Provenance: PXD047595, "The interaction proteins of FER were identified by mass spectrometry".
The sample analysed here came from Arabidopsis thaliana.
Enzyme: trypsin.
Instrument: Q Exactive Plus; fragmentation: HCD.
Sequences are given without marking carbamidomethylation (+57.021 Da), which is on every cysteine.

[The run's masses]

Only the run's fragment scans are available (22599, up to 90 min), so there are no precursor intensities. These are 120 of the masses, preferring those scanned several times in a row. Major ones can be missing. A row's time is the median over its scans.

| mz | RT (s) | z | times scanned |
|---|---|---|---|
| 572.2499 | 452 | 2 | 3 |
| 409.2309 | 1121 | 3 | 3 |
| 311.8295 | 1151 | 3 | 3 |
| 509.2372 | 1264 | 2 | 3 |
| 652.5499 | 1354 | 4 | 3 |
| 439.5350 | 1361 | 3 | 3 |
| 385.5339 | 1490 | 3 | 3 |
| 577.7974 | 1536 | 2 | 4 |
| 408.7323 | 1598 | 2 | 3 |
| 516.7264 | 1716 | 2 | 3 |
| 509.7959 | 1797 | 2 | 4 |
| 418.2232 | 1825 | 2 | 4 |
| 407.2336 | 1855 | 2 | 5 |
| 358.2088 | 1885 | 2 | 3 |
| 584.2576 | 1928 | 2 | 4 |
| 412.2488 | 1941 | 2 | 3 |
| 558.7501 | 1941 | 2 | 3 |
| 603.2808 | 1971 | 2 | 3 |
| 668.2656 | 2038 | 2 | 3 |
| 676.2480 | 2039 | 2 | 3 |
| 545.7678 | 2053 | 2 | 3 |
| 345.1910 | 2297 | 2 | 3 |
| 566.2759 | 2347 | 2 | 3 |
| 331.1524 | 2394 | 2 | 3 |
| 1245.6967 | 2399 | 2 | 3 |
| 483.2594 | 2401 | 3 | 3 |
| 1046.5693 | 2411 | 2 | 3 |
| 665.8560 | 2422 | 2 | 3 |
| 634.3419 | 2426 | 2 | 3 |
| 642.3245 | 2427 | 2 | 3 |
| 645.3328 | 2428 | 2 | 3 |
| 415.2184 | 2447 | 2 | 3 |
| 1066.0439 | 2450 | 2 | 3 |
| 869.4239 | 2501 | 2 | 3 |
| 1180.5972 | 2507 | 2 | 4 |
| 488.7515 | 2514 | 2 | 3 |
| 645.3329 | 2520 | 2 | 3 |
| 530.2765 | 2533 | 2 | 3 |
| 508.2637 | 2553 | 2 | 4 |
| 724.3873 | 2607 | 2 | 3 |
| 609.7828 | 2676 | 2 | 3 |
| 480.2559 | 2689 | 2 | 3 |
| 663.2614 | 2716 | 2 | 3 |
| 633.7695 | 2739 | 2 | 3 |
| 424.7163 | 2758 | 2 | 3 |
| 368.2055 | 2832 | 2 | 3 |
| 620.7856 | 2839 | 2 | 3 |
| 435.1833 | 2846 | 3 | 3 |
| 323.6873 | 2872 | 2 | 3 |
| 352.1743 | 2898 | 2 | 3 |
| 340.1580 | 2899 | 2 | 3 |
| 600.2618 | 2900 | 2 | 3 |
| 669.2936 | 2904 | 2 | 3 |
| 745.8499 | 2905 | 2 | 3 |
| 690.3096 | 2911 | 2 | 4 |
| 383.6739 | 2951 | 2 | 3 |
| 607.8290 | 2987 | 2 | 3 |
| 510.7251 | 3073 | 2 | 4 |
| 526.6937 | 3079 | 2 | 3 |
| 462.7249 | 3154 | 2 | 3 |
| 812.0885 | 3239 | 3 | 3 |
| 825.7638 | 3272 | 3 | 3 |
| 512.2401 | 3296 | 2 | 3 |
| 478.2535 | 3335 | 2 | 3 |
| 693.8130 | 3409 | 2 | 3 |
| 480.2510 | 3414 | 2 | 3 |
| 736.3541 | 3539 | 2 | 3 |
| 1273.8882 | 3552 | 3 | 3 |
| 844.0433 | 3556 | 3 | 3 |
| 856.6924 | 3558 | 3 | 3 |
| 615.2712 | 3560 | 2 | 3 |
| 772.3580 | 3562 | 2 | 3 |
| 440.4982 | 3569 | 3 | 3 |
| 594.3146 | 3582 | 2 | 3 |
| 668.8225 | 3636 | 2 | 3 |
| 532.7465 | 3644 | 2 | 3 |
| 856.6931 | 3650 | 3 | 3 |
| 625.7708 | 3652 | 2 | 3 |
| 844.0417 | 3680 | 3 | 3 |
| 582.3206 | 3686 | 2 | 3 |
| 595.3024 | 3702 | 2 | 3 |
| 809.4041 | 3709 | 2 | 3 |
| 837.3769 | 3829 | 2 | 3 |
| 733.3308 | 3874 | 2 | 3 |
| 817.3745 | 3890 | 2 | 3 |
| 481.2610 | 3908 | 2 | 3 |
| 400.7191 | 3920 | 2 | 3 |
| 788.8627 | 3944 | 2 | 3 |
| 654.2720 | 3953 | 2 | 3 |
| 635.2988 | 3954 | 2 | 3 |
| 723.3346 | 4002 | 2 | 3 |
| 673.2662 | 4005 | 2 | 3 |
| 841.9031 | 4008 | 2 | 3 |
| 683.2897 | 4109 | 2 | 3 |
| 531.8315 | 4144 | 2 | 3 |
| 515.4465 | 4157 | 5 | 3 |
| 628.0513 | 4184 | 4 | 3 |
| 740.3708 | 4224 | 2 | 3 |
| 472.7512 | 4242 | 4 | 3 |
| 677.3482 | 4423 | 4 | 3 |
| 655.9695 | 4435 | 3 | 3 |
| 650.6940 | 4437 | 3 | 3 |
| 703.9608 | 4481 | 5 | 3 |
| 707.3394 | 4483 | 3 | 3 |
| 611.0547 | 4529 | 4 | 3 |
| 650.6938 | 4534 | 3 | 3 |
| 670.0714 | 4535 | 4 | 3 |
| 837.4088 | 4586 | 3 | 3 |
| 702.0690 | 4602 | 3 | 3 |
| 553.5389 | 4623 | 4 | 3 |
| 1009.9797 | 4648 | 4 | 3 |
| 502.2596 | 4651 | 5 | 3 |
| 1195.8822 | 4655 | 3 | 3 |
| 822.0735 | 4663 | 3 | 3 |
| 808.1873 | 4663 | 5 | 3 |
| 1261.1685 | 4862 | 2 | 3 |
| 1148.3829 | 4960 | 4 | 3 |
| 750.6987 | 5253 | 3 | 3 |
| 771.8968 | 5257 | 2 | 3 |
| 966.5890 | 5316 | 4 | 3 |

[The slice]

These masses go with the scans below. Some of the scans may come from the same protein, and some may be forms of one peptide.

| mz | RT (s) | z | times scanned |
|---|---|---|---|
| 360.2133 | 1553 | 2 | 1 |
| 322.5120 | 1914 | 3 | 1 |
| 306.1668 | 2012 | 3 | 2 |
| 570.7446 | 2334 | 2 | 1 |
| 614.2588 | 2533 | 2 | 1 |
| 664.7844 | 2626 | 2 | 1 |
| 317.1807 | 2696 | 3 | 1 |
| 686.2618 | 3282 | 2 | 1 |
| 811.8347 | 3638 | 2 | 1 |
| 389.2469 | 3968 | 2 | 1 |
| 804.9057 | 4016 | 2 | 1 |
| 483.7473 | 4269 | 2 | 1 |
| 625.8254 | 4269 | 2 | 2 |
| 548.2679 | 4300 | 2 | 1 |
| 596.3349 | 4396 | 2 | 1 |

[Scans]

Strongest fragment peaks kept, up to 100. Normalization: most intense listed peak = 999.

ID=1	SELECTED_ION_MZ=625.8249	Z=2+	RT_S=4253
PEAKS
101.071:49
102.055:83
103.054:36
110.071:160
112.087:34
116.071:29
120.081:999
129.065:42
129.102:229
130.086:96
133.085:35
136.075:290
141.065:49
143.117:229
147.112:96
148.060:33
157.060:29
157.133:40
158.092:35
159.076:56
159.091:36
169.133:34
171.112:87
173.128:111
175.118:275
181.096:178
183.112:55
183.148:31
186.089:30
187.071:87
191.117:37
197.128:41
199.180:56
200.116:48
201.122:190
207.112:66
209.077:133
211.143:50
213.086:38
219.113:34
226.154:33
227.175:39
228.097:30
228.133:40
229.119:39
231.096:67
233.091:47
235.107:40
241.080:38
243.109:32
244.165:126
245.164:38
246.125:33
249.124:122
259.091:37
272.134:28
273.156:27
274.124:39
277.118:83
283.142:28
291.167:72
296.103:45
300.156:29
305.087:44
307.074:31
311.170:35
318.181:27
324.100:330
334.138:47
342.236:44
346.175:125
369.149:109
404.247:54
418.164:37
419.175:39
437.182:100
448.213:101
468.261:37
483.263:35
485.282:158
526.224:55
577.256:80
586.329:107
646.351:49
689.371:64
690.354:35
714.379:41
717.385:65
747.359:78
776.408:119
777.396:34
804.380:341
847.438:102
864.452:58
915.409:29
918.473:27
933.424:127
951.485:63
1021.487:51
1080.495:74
Fragment matches: 147.112 [y1 +K] | 291.167 [y3 +GS] | 404.247 [y4 +L] | 646.351 [y6 +NQ] | 717.385 [y7 +A] | 864.452 [y8 +F] | 951.485 [y9 +S] | 187.071 [b2 +AD] | 300.156 [b3 +L] | 129.102 [y1-H2O] | 130.086 [y1-NH3] | 273.156 [y3-H2O] | 847.438 [y8-NH3] | 159.076 [a2] | 101.071 [immonium Q] | 120.081 [immonium F]
First choice: ADLSFANQLGSK, probability 95%

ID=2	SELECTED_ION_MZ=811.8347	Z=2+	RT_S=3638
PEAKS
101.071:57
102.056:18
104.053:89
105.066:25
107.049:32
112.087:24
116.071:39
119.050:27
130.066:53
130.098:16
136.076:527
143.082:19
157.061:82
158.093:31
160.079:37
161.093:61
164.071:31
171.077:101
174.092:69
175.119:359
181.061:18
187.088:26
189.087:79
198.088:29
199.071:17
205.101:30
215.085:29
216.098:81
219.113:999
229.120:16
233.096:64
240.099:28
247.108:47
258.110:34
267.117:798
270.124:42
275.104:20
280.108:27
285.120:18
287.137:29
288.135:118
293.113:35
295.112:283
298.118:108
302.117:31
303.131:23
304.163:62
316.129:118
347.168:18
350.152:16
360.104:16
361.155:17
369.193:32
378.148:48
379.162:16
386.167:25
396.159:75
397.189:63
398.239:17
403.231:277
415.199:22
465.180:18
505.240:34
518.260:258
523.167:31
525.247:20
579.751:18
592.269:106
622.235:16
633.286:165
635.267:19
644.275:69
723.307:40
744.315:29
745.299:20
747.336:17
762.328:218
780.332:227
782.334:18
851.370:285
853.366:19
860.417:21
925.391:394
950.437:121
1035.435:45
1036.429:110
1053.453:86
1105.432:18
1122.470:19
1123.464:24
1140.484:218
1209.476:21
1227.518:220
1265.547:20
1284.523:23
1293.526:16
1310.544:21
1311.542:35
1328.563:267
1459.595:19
Fragment matches: 175.119 [y1 +R] | 304.163 [y2 +E] | 403.231 [y3 +V] | 518.260 [y4 +D] | 633.286 [y5 +D] | 762.328 [y6 +E] | 925.391 [y7 +Y] | 1053.453 [y8 +Q] | 1140.484 [y9 +S] | 1227.518 [y10 +S] | 1328.563 [y11 +T] | 1459.595 [y12 +M] | 295.112 [b2 +YM] | 396.159 [b3 +T] | 158.093 [y1-NH3] | 287.137 [y2-NH3] | 744.315 [y6-H2O] | 745.299 [y6-NH3] | 1035.435 [y8-H2O] | 1036.429 [y8-NH3] | 1122.470 [y9-H2O] | 1123.464 [y9-NH3] | 1310.544 [y11-H2O] | 1311.542 [y11-NH3] | 378.148 [b3-H2O] | 465.180 [b4-H2O] | 267.117 [a2] | 161.093 [internal TS-CO] | 171.077 [internal TS-H2O] | 189.087 [internal TS] | 198.088 [internal SQ-H2O] | 205.101 [internal MT-CO] | 215.085 [internal MT-H2O] | 216.098 [internal SQ] | 229.120 [internal VE] | 233.096 [internal MT] | 275.104 [internal YE-H2O] | 285.120 [internal SSQ-H2O] | 293.113 [internal YE] | 303.131 [internal SSQ] | 360.104 [internal EDD] | 379.162 [internal SQY] | 523.167 [internal YEDD] | 101.071 [immonium Q] | 102.056 [immonium E] | 104.053 [immonium M] | 112.087 [immonium R-NH3] | 136.076 [immonium Y]
First choice: YMTSSQYEDDVER, probability 99%

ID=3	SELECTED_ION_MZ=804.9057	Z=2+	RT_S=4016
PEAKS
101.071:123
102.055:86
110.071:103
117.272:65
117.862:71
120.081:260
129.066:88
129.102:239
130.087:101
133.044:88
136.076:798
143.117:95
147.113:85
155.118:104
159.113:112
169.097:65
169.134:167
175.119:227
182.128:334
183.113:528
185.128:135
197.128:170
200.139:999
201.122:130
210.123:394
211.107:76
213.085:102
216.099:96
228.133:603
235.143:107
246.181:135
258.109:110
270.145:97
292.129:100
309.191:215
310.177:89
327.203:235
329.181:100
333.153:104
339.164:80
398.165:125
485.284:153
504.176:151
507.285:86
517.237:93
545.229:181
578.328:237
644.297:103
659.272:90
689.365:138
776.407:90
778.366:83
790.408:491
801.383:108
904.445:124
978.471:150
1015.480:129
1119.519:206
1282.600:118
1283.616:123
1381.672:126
Fragment matches: 147.113 [y1 +K] | 246.181 [y2 +V] | 578.328 [y5 +ANF] | 790.408 [y7 +PD] | 904.445 [y8 +N] | 1282.600 [y11 +YSQ] | 1381.672 [y12 +V] | 228.133 [b2 +QV] | 327.203 [b3 +V] | 129.102 [y1-H2O] | 130.087 [y1-NH3] | 1015.480 [y9-NH3] | 210.123 [b2-H2O] | 211.107 [b2-NH3] | 309.191 [b3-H2O] | 310.177 [b3-NH3] | 801.383 [b7-H2O] | 101.071 [a1] | 200.139 [a2] | 213.085 [internal PD] | 216.099 [internal SQ] | 333.153 [internal ANF] | 398.165 [internal NPDA] | 120.081 [immonium F] | 136.076 [immonium Y]
First choice: QVVYSQNPDANFVK, probability 99%

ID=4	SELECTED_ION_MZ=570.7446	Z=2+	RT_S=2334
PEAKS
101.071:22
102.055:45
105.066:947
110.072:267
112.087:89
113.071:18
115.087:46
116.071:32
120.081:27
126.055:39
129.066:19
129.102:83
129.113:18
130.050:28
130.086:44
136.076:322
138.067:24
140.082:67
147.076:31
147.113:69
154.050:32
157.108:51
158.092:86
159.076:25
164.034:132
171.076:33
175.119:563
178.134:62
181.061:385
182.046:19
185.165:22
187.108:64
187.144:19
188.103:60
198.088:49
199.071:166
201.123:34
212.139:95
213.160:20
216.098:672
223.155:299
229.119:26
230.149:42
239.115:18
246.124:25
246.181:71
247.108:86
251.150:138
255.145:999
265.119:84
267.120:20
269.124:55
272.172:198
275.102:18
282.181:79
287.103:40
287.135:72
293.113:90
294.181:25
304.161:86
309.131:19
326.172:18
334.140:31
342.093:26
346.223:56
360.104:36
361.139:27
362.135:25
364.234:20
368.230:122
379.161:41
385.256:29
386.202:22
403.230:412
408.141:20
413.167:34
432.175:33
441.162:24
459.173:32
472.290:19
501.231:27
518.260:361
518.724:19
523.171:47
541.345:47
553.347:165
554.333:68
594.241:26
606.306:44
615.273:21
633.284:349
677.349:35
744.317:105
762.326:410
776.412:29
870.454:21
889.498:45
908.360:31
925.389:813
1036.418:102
Against scan 2, this peptide measures about 482.18 Da lighter. Shared peaks include scan 2's y1, y2, y3, y4, y5, y6 and y7.
Fragment matches: 175.119 [y1 +R] | 304.161 [y2 +E] | 403.230 [y3 +V] | 518.260 [y4 +D] | 633.284 [y5 +D] | 762.326 [y6 +E] | 925.389 [y7 +Y] | 216.098 [b2 +SQ] | 379.161 [b3 +Y] | 157.108 [y1-H2O] | 158.092 [y1-NH3] | 287.135 [y2-NH3] | 386.202 [y3-NH3] | 501.231 [y4-NH3] | 615.273 [y5-H2O] | 744.317 [y6-H2O] | 908.360 [y7-NH3] | 1036.418 [y8-NH3] | 198.088 [b2-H2O] | 199.071 [b2-NH3] | 362.135 [b3-NH3] | 188.103 [a2] | 201.123 [internal VE-CO] | 229.119 [internal VE] | 265.119 [internal YE-CO] | 275.102 [internal YE-H2O] | 293.113 [internal YE] | 342.093 [internal EDD-H2O] | 360.104 [internal EDD] | 408.141 [internal YED] | 459.173 [internal EDDV] | 523.171 [internal YEDD] | 101.071 [immonium Q] | 102.055 [immonium E] | 112.087 [immonium R-NH3] | 129.113 [immonium R] | 136.076 [immonium Y]
First choice: SQYEDDVER, probability 99%

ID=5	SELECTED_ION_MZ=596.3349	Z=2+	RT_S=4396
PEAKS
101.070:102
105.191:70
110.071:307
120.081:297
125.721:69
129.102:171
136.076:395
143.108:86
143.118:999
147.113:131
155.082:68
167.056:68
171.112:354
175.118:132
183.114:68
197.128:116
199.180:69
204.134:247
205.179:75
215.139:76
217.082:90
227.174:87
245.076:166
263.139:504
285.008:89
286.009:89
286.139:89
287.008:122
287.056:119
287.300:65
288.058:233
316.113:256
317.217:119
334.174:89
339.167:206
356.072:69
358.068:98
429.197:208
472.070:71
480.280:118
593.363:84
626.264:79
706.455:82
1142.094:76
Fragment matches: 147.113 [y1 +K] | 204.134 [y2 +G] | 317.217 [y3 +L] | 480.280 [y4 +Y] | 593.363 [y5 +L] | 706.455 [y6 +I] | 171.112 [b2 +AV] | 286.139 [b3 +D] | 129.102 [y1-H2O] | 143.118 [a2] | 316.113 [internal DEA] | 334.174 [internal YLG] | 429.197 [internal DEAI] | 136.076 [immonium Y]
First choice: AVDEAILYLGK, probability 99%

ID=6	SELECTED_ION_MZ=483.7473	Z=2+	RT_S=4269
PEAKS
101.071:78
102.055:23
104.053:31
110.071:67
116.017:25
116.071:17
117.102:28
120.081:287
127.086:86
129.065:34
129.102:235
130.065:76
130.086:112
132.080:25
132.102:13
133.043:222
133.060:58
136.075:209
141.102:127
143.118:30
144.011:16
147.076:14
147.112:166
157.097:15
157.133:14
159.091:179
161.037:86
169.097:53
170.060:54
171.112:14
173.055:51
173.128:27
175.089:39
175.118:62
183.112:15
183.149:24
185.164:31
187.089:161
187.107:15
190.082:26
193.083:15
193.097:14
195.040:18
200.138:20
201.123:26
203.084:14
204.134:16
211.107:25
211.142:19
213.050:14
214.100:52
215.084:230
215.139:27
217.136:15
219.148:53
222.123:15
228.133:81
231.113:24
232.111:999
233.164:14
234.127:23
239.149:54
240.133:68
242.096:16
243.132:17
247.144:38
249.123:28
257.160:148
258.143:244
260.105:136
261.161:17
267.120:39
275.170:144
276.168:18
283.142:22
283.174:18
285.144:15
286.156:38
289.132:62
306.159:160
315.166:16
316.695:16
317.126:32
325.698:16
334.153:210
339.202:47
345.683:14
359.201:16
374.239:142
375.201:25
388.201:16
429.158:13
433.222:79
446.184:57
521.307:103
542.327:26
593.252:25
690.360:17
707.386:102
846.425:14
Fragment matches: 147.112 [y1 +K] | 275.170 [y2 +Q] | 374.239 [y3 +V] | 521.307 [y4 +F] | 707.386 [y5 +W] | 260.105 [b2 +CV] | 446.184 [b3 +W] | 593.252 [b4 +F] | 129.102 [y1-H2O] | 130.086 [y1-NH3] | 257.160 [y2-H2O] | 258.143 [y2-NH3] | 690.360 [y5-NH3] | 345.683 [y5-NH3^2] | 242.096 [b2-H2O] | 133.043 [a1] | 232.111 [a2] | 200.138 [internal VQ-CO] | 219.148 [internal FV-CO] | 228.133 [internal VQ] | 247.144 [internal FV] | 286.156 [internal VW] | 306.159 [internal WF-CO] | 334.153 [internal WF] | 375.201 [internal FVQ] | 433.222 [internal VWF] | 101.071 [immonium Q] | 120.081 [immonium F] | 159.091 [immonium W]
First choice: CVWFVQK, probability 98%

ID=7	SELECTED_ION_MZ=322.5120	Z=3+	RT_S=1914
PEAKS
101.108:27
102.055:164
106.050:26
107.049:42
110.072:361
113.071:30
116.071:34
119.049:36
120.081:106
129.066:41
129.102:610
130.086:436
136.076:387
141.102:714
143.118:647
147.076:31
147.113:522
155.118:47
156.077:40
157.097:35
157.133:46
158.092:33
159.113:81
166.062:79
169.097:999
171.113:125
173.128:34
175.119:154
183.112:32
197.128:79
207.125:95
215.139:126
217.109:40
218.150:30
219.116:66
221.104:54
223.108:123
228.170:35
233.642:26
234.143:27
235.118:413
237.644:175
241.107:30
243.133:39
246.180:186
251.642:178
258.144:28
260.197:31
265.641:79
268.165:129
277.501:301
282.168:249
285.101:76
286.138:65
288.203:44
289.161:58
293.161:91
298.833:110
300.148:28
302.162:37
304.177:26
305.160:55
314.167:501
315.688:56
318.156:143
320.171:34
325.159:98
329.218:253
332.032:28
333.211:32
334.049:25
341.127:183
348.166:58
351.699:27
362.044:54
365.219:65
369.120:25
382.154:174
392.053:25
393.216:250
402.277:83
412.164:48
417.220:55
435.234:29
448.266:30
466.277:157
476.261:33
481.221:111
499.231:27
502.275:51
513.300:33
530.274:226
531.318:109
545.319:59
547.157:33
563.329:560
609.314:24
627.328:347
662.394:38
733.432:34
Fragment matches: 147.113 [y1 +K] | 246.180 [y2 +V] | 393.216 [y3 +M[Oxidation]] | 530.274 [y4 +H] | 265.641 [y4^2] | 627.328 [y5 +P] | 314.167 [y5^2] | 298.833 [y8^3 +PAV] | 169.097 [b2 +AP] | 129.102 [y1-H2O] | 130.086 [y1-NH3] | 228.170 [y2-H2O] | 329.218 [y3-CH4SO] | 466.277 [y4-CH4SO] | 233.642 [y4-CH4SO^2] | 563.329 [y5-CH4SO] | 282.168 [y5-CH4SO^2] | 662.394 [y6-CH4SO] | 733.432 [y7-CH4SO] | 141.102 [a2] | 268.165 [internal PAV] | 365.219 [internal PAVP] | 382.154 [internal PHM[Oxidation]] | 481.221 [internal VPHM[Oxidation]] | 502.275 [internal PAVPH] | 101.108 [immonium K] | 110.072 [immonium H]
First choice: APAVPHM[Oxidation]VK, probability 99%

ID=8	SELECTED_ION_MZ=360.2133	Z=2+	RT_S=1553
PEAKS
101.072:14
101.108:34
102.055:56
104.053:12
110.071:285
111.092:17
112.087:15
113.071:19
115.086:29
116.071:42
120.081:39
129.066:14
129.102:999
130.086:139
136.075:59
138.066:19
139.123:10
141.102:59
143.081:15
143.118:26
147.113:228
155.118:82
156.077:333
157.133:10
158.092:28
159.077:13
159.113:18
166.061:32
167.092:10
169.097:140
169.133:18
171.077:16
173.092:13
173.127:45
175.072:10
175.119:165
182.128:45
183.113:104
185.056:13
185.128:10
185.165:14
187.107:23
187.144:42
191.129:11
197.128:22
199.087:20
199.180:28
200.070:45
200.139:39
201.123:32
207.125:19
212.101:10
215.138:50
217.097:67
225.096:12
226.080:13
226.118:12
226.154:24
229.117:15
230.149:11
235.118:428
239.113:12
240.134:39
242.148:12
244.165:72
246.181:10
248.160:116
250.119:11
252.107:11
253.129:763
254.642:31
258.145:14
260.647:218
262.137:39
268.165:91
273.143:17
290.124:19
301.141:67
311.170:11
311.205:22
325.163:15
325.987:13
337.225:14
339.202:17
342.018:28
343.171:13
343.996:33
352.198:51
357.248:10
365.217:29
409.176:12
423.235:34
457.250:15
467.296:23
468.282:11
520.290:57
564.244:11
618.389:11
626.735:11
Fragment matches: 156.077 [y1 +H] | 253.129 [y2 +P] | 352.198 [y3 +V] | 423.235 [y4 +A] | 520.290 [y5 +P] | 260.647 [y5^2] | 200.139 [b2 +KA] | 467.296 [b5 +PAV] | 138.066 [y1-H2O] | 235.118 [y2-H2O] | 182.128 [b2-H2O] | 183.113 [b2-NH3] | 101.108 [a1] | 240.134 [internal APA] | 268.165 [internal PAV] | 339.202 [internal APAV] | 365.217 [internal PAVP] | 110.071 [immonium H]
First choice: KAPAVPH, probability 95%

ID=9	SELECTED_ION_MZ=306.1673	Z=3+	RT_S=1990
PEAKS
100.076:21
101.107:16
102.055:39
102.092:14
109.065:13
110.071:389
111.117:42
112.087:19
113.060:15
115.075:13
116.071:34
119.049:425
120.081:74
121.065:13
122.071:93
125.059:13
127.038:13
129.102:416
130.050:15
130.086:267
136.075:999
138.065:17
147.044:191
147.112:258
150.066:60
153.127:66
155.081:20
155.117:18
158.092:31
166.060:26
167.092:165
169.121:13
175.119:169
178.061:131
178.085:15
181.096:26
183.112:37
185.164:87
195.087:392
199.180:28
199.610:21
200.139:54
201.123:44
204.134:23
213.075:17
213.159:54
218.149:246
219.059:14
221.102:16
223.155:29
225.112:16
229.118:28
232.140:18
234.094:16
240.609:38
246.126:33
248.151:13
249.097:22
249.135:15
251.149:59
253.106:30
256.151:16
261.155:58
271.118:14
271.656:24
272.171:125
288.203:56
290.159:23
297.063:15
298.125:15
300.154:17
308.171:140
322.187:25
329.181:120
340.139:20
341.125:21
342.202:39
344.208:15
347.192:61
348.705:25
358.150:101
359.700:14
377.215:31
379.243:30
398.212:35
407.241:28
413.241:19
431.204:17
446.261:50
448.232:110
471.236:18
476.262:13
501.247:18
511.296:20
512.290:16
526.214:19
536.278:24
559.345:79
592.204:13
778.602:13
Fragment matches: 147.112 [y1 +K] | 218.149 [y2 +A] | 347.192 [y3 +E] | 446.261 [y4 +V] | 559.345 [y5 +L] | 348.705 [y6^2 +H] | 377.215 [y7^2 +G] | 358.150 [b3 +YGH] | 471.236 [b4 +L] | 129.102 [y1-H2O] | 130.086 [y1-NH3] | 200.139 [y2-H2O] | 201.123 [y2-NH3] | 329.181 [y3-H2O] | 340.139 [b3-H2O] | 300.154 [internal VEA] | 308.171 [internal GHL] | 342.202 [internal LVE] | 407.241 [internal GHLV] | 413.241 [internal LVEA] | 101.107 [immonium K] | 102.055 [immonium E] | 110.071 [immonium H] | 136.075 [immonium Y]
First choice: YGHLVEAK, probability 99%

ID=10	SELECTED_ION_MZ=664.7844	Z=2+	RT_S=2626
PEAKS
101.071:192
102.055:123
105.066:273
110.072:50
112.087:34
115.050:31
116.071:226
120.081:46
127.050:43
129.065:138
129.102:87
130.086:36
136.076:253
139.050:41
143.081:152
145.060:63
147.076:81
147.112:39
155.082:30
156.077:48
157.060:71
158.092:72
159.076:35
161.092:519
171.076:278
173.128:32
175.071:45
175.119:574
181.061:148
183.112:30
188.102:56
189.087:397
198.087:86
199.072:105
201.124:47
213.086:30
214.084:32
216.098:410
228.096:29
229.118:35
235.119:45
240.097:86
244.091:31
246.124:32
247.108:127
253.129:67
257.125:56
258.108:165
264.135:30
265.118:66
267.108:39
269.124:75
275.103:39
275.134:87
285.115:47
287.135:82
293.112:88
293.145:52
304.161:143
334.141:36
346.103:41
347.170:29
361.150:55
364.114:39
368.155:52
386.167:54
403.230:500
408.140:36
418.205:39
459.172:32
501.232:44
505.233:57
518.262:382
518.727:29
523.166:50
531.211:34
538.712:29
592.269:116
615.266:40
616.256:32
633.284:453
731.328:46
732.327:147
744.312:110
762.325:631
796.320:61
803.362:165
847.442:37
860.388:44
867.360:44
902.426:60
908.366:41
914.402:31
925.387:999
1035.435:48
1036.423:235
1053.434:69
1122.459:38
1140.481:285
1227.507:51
Relative to scan 4, the neutral mass is about 188.08 Da heavier. Recurring here: that scan's y1, y2, y3, y5, y6 and y7.
Fragment matches: 175.119 [y1 +R] | 304.161 [y2 +E] | 403.230 [y3 +V] | 633.284 [y5 +DD] | 762.325 [y6 +E] | 925.387 [y7 +Y] | 1140.481 [y9 +SQ] | 1227.507 [y10 +S] | 189.087 [b2 +TS] | 158.092 [y1-NH3] | 287.135 [y2-NH3] | 501.232 [y4-NH3] | 615.266 [y5-H2O] | 616.256 [y5-NH3] | 744.312 [y6-H2O] | 908.366 [y7-NH3] | 1035.435 [y8-H2O] | 1036.423 [y8-NH3] | 1122.459 [y9-H2O] | 171.076 [b2-H2O] | 258.108 [b3-H2O] | 386.167 [b4-H2O] | 161.092 [a2] | 147.076 [internal SS-CO] | 157.060 [internal SS-H2O] | 175.071 [internal SS] | 188.102 [internal SQ-CO] | 198.087 [internal SQ-H2O] | 201.124 [internal VE-CO] | 216.098 [internal SQ] | 229.118 [internal VE] | 265.118 [internal YE-CO] | 275.103 [internal YE-H2O] | 293.112 [internal YE] | 408.140 [internal YED] | 459.172 [internal EDDV] | 523.166 [internal YEDD] | 101.071 [immonium Q] | 102.055 [immonium E] | 112.087 [immonium R-NH3] | 136.076 [immonium Y]
First choice: TSSQYEDDVER, probability 99%

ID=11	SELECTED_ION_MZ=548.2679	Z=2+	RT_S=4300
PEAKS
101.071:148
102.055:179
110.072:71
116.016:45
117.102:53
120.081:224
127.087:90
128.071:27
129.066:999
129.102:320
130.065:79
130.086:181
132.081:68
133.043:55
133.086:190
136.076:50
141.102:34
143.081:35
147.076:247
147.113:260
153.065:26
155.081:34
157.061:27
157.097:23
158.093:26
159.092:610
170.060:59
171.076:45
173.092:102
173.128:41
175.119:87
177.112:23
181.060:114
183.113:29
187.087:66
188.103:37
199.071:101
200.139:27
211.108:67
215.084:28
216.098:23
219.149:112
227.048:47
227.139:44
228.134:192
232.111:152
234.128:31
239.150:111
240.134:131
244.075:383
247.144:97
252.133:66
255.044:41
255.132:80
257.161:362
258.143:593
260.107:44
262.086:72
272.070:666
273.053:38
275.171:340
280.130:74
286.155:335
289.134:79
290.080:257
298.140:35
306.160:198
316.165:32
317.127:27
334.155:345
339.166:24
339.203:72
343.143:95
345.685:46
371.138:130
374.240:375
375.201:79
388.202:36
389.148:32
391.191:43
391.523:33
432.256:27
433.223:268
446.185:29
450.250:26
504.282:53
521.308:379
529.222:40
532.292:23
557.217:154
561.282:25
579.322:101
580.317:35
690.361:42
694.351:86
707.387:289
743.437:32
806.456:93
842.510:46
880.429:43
Against scan 6, this peptide measures about 129.04 Da heavier. Recurring here: scan 6's y1, y2, y3, y4 and y5. Moved by the same mass: that scan's b2 to 389.148 (b3 here).
Fragment matches: 147.113 [y1 +K] | 275.171 [y2 +Q] | 374.240 [y3 +V] | 521.308 [y4 +F] | 707.387 [y5 +W] | 806.456 [y6 +V] | 290.080 [b2 +EC] | 389.148 [b3 +V] | 129.102 [y1-H2O] | 130.086 [y1-NH3] | 257.161 [y2-H2O] | 258.143 [y2-NH3] | 504.282 [y4-NH3] | 690.361 [y5-NH3] | 345.685 [y5-NH3^2] | 272.070 [b2-H2O] | 371.138 [b3-H2O] | 557.217 [b4-H2O] | 102.055 [a1] | 262.086 [a2] | 375.201 [internal FVQ] | 433.223 [internal VWF] | 446.185 [internal CVW] | 532.292 [internal VWFV] | 561.282 [internal WFVQ] | 101.071 [immonium Q] | 120.081 [immonium F] | 133.043 [immonium C(cam)] | 159.092 [immonium W]
First choice: ECVWFVQK, probability 99%

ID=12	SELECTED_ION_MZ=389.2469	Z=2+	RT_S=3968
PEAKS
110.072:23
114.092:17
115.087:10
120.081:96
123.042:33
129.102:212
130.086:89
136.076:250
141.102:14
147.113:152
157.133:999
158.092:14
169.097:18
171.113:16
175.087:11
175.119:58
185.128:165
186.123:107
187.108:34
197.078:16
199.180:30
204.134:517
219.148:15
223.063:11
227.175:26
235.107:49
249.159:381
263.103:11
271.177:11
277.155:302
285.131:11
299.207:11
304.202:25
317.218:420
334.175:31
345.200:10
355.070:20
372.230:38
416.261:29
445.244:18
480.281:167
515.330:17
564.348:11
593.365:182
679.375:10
Against scan 5, the neutral mass is about 414.18 Da lighter. Shared peaks include that scan's y1, y2, y3, y4 and y5.
Fragment matches: 147.113 [y1 +K] | 204.134 [y2 +G] | 317.218 [y3 +L] | 480.281 [y4 +Y] | 593.365 [y5 +L] | 185.128 [b2 +AI] | 129.102 [y1-H2O] | 130.086 [y1-NH3] | 186.123 [y2-H2O] | 187.108 [y2-NH3] | 299.207 [y3-H2O] | 157.133 [a2] | 171.113 [internal LG] | 199.180 [internal IL-CO] | 227.175 [internal IL] | 249.159 [internal LY-CO] | 277.155 [internal LY] | 334.175 [internal YLG] | 136.076 [immonium Y]
First choice: AILYLGK, probability 99%

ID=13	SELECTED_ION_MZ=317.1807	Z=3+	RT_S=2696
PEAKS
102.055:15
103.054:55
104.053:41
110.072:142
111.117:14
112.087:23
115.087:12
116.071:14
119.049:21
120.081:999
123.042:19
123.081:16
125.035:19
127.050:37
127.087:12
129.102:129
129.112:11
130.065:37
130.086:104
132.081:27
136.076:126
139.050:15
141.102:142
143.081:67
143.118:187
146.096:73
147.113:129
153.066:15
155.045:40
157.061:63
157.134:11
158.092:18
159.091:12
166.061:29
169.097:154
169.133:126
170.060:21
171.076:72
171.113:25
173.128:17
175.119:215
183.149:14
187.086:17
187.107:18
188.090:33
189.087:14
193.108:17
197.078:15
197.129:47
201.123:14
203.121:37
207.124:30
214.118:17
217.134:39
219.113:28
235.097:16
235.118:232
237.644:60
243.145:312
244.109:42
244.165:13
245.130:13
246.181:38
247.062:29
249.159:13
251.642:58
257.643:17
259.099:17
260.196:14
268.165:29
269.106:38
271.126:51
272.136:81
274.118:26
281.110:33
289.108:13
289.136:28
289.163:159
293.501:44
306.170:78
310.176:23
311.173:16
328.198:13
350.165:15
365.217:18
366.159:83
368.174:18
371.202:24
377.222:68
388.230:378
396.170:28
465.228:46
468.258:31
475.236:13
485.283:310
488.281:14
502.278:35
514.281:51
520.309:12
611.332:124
Compared with scan 7, the neutral mass is about 15.99 Da lighter. Shared peaks include that scan's b2, y1 and y2. Shifted by that mass, divided by the ion's charge: scan 7's y3 to 377.222, y4 to 514.281, y4^2 to 257.643, y5 to 611.332, y5^2 to 306.170.
Fragment matches: 147.113 [y1 +K] | 246.181 [y2 +V] | 377.222 [y3 +M] | 514.281 [y4 +H] | 257.643 [y4^2] | 611.332 [y5 +P] | 306.170 [y5^2] | 293.501 [y8^3 +PAV] | 169.097 [b2 +AP] | 129.102 [y1-H2O] | 130.086 [y1-NH3] | 141.102 [a2] | 104.053 [immonium M] | 110.072 [immonium H]
First choice: APAVPHMVK, probability 99%

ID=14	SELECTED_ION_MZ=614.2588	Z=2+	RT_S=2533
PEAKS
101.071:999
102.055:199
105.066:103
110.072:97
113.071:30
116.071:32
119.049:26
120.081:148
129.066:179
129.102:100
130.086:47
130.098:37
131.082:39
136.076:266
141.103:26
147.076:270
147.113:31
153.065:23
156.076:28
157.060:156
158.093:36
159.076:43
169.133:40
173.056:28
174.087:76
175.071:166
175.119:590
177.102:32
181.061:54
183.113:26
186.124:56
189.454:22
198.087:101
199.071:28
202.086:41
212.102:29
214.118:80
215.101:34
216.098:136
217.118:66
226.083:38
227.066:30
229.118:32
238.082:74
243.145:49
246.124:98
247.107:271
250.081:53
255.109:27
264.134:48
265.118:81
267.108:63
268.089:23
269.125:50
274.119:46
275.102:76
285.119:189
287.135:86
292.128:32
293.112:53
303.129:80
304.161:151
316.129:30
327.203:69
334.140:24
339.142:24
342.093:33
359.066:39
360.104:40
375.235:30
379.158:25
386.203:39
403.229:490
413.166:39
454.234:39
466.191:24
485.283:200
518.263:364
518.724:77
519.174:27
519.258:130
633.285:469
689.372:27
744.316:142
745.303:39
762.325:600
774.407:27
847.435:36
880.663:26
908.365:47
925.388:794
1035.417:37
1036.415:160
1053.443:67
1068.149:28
Compared with scan 4, this peptide measures about 87.03 Da heavier. Recurring here: that scan's y1, y2, y3, y5, y6 and y7. Shifted by that mass: that scan's b2 to 303.129 (b3 here), b3 to 466.191 (b4 here).
Fragment matches: 175.119 [y1 +R] | 304.161 [y2 +E] | 403.229 [y3 +V] | 633.285 [y5 +DD] | 762.325 [y6 +E] | 925.388 [y7 +Y] | 1053.443 [y8 +Q] | 175.071 [b2 +SS] | 303.129 [b3 +Q] | 466.191 [b4 +Y] | 158.093 [y1-NH3] | 287.135 [y2-NH3] | 386.203 [y3-NH3] | 744.316 [y6-H2O] | 745.303 [y6-NH3] | 908.365 [y7-NH3] | 1036.415 [y8-NH3] | 157.060 [b2-H2O] | 285.119 [b3-H2O] | 147.076 [a2] | 198.087 [internal SQ-H2O] | 215.101 [internal DV] | 216.098 [internal SQ] | 229.118 [internal VE] | 264.134 [internal QY-CO] | 265.118 [internal YE-CO] | 275.102 [internal YE-H2O] | 292.128 [internal QY] | 293.112 [internal YE] | 342.093 [internal EDD-H2O] | 360.104 [internal EDD] | 379.158 [internal SQY] | 101.071 [immonium Q] | 102.055 [immonium E] | 136.076 [immonium Y]
First choice: SSQYEDDVER, probability 99%

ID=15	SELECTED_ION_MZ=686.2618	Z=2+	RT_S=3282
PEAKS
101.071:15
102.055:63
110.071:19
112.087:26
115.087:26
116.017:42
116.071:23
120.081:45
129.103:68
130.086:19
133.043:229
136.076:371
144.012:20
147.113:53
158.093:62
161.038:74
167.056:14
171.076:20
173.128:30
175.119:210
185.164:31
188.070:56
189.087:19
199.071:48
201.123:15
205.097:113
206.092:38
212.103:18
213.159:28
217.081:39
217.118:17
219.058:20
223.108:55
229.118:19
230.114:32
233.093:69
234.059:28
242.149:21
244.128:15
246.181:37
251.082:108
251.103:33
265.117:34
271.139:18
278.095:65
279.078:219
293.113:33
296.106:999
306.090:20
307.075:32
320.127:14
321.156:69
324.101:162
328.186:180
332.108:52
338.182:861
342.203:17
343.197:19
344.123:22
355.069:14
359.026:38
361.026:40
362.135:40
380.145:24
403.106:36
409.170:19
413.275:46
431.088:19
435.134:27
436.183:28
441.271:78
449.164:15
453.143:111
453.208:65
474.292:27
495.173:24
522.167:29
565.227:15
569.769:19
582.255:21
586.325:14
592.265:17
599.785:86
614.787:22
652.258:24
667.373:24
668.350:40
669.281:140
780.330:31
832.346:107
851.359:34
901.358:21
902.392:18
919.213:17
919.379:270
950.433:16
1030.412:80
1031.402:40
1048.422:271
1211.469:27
Fragment matches: 175.119 [y1 +R] | 338.182 [y2 +Y] | 453.208 [y3 +D] | 582.255 [y4 +E] | 669.281 [y5 +S] | 832.346 [y6 +Y] | 919.379 [y7 +S] | 1048.422 [y8 +E] | 324.101 [b2 +CY] | 453.143 [b3 +E] | 158.093 [y1-NH3] | 321.156 [y2-NH3] | 436.183 [y3-NH3] | 565.227 [y4-NH3] | 652.258 [y5-NH3] | 1030.412 [y8-H2O] | 1031.402 [y8-NH3] | 306.090 [b2-H2O] | 435.134 [b3-H2O] | 522.167 [b4-H2O] | 133.043 [a1] | 296.106 [a2] | 189.087 [internal ES-CO] | 199.071 [internal ES-H2O] | 217.081 [internal ES] | 223.108 [internal SY-CO] | 233.093 [internal SY-H2O] | 251.103 [internal SY] | 265.117 [internal YE-CO] | 293.113 [internal YE] | 332.108 [internal SED] | 362.135 [internal YES-H2O] | 380.145 [internal YES] | 495.173 [internal YSED] | 102.055 [immonium E] | 112.087 [immonium R-NH3] | 136.076 [immonium Y]
First choice: CYESYSEDYR, probability 99%

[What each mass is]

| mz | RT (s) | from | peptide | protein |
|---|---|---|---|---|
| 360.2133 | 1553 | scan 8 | KAPAVPH | Cellulose synthase (A0A7G2FHE6) |
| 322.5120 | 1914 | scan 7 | APAVPHM[Oxidation]VK | Cellulose synthase (A0A7G2FHE6) |
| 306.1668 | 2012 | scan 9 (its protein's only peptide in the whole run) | YGHLVEAK | RZ1A (rests on one peptide) |
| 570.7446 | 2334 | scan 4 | SQYEDDVER | Cellulose synthase (A0A7G2FHE6) |
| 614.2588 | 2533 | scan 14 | SSQYEDDVER | Cellulose synthase (A0A7G2FHE6) |
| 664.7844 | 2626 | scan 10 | TSSQYEDDVER | Cellulose synthase (A0A7G2FHE6) |
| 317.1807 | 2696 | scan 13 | APAVPHMVK | Cellulose synthase (A0A7G2FHE6) |
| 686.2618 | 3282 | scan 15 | CYESYSEDYR | BGLC1 |
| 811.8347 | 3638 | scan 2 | YMTSSQYEDDVER | Cellulose synthase (A0A7G2FHE6) |
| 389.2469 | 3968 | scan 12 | AILYLGK | Cellulose synthase (A0A7G2FHE6) |
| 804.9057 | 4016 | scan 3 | QVVYSQNPDANFVK | BGLC1 |
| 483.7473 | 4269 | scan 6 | CVWFVQK | Cellulose synthase (A0A7G2FHE6) |
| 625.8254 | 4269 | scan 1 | ADLSFANQLGSK | BGLC1 |
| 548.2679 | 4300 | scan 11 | ECVWFVQK | Cellulose synthase (A0A7G2FHE6) |
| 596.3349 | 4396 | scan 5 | AVDEAILYLGK | Cellulose synthase (A0A7G2FHE6) |

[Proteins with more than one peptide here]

- Scans 1, 3 and 15: 3 peptides of Glycosyl hydrolase family protein (BGLC1, A0A1P8BG25). These scans cover residues 258-267, 462-473 and 558-571 of its 702 residues.
- Scans 2, 4, 5, 6, 7, 8, 10, 11, 12, 13 and 14: 10 peptides of Cellulose synthase (AT9943_LOCUS21233, A0A7G2FHE6). These scans cover residues 77-108 and 161-170 of its 1409 residues.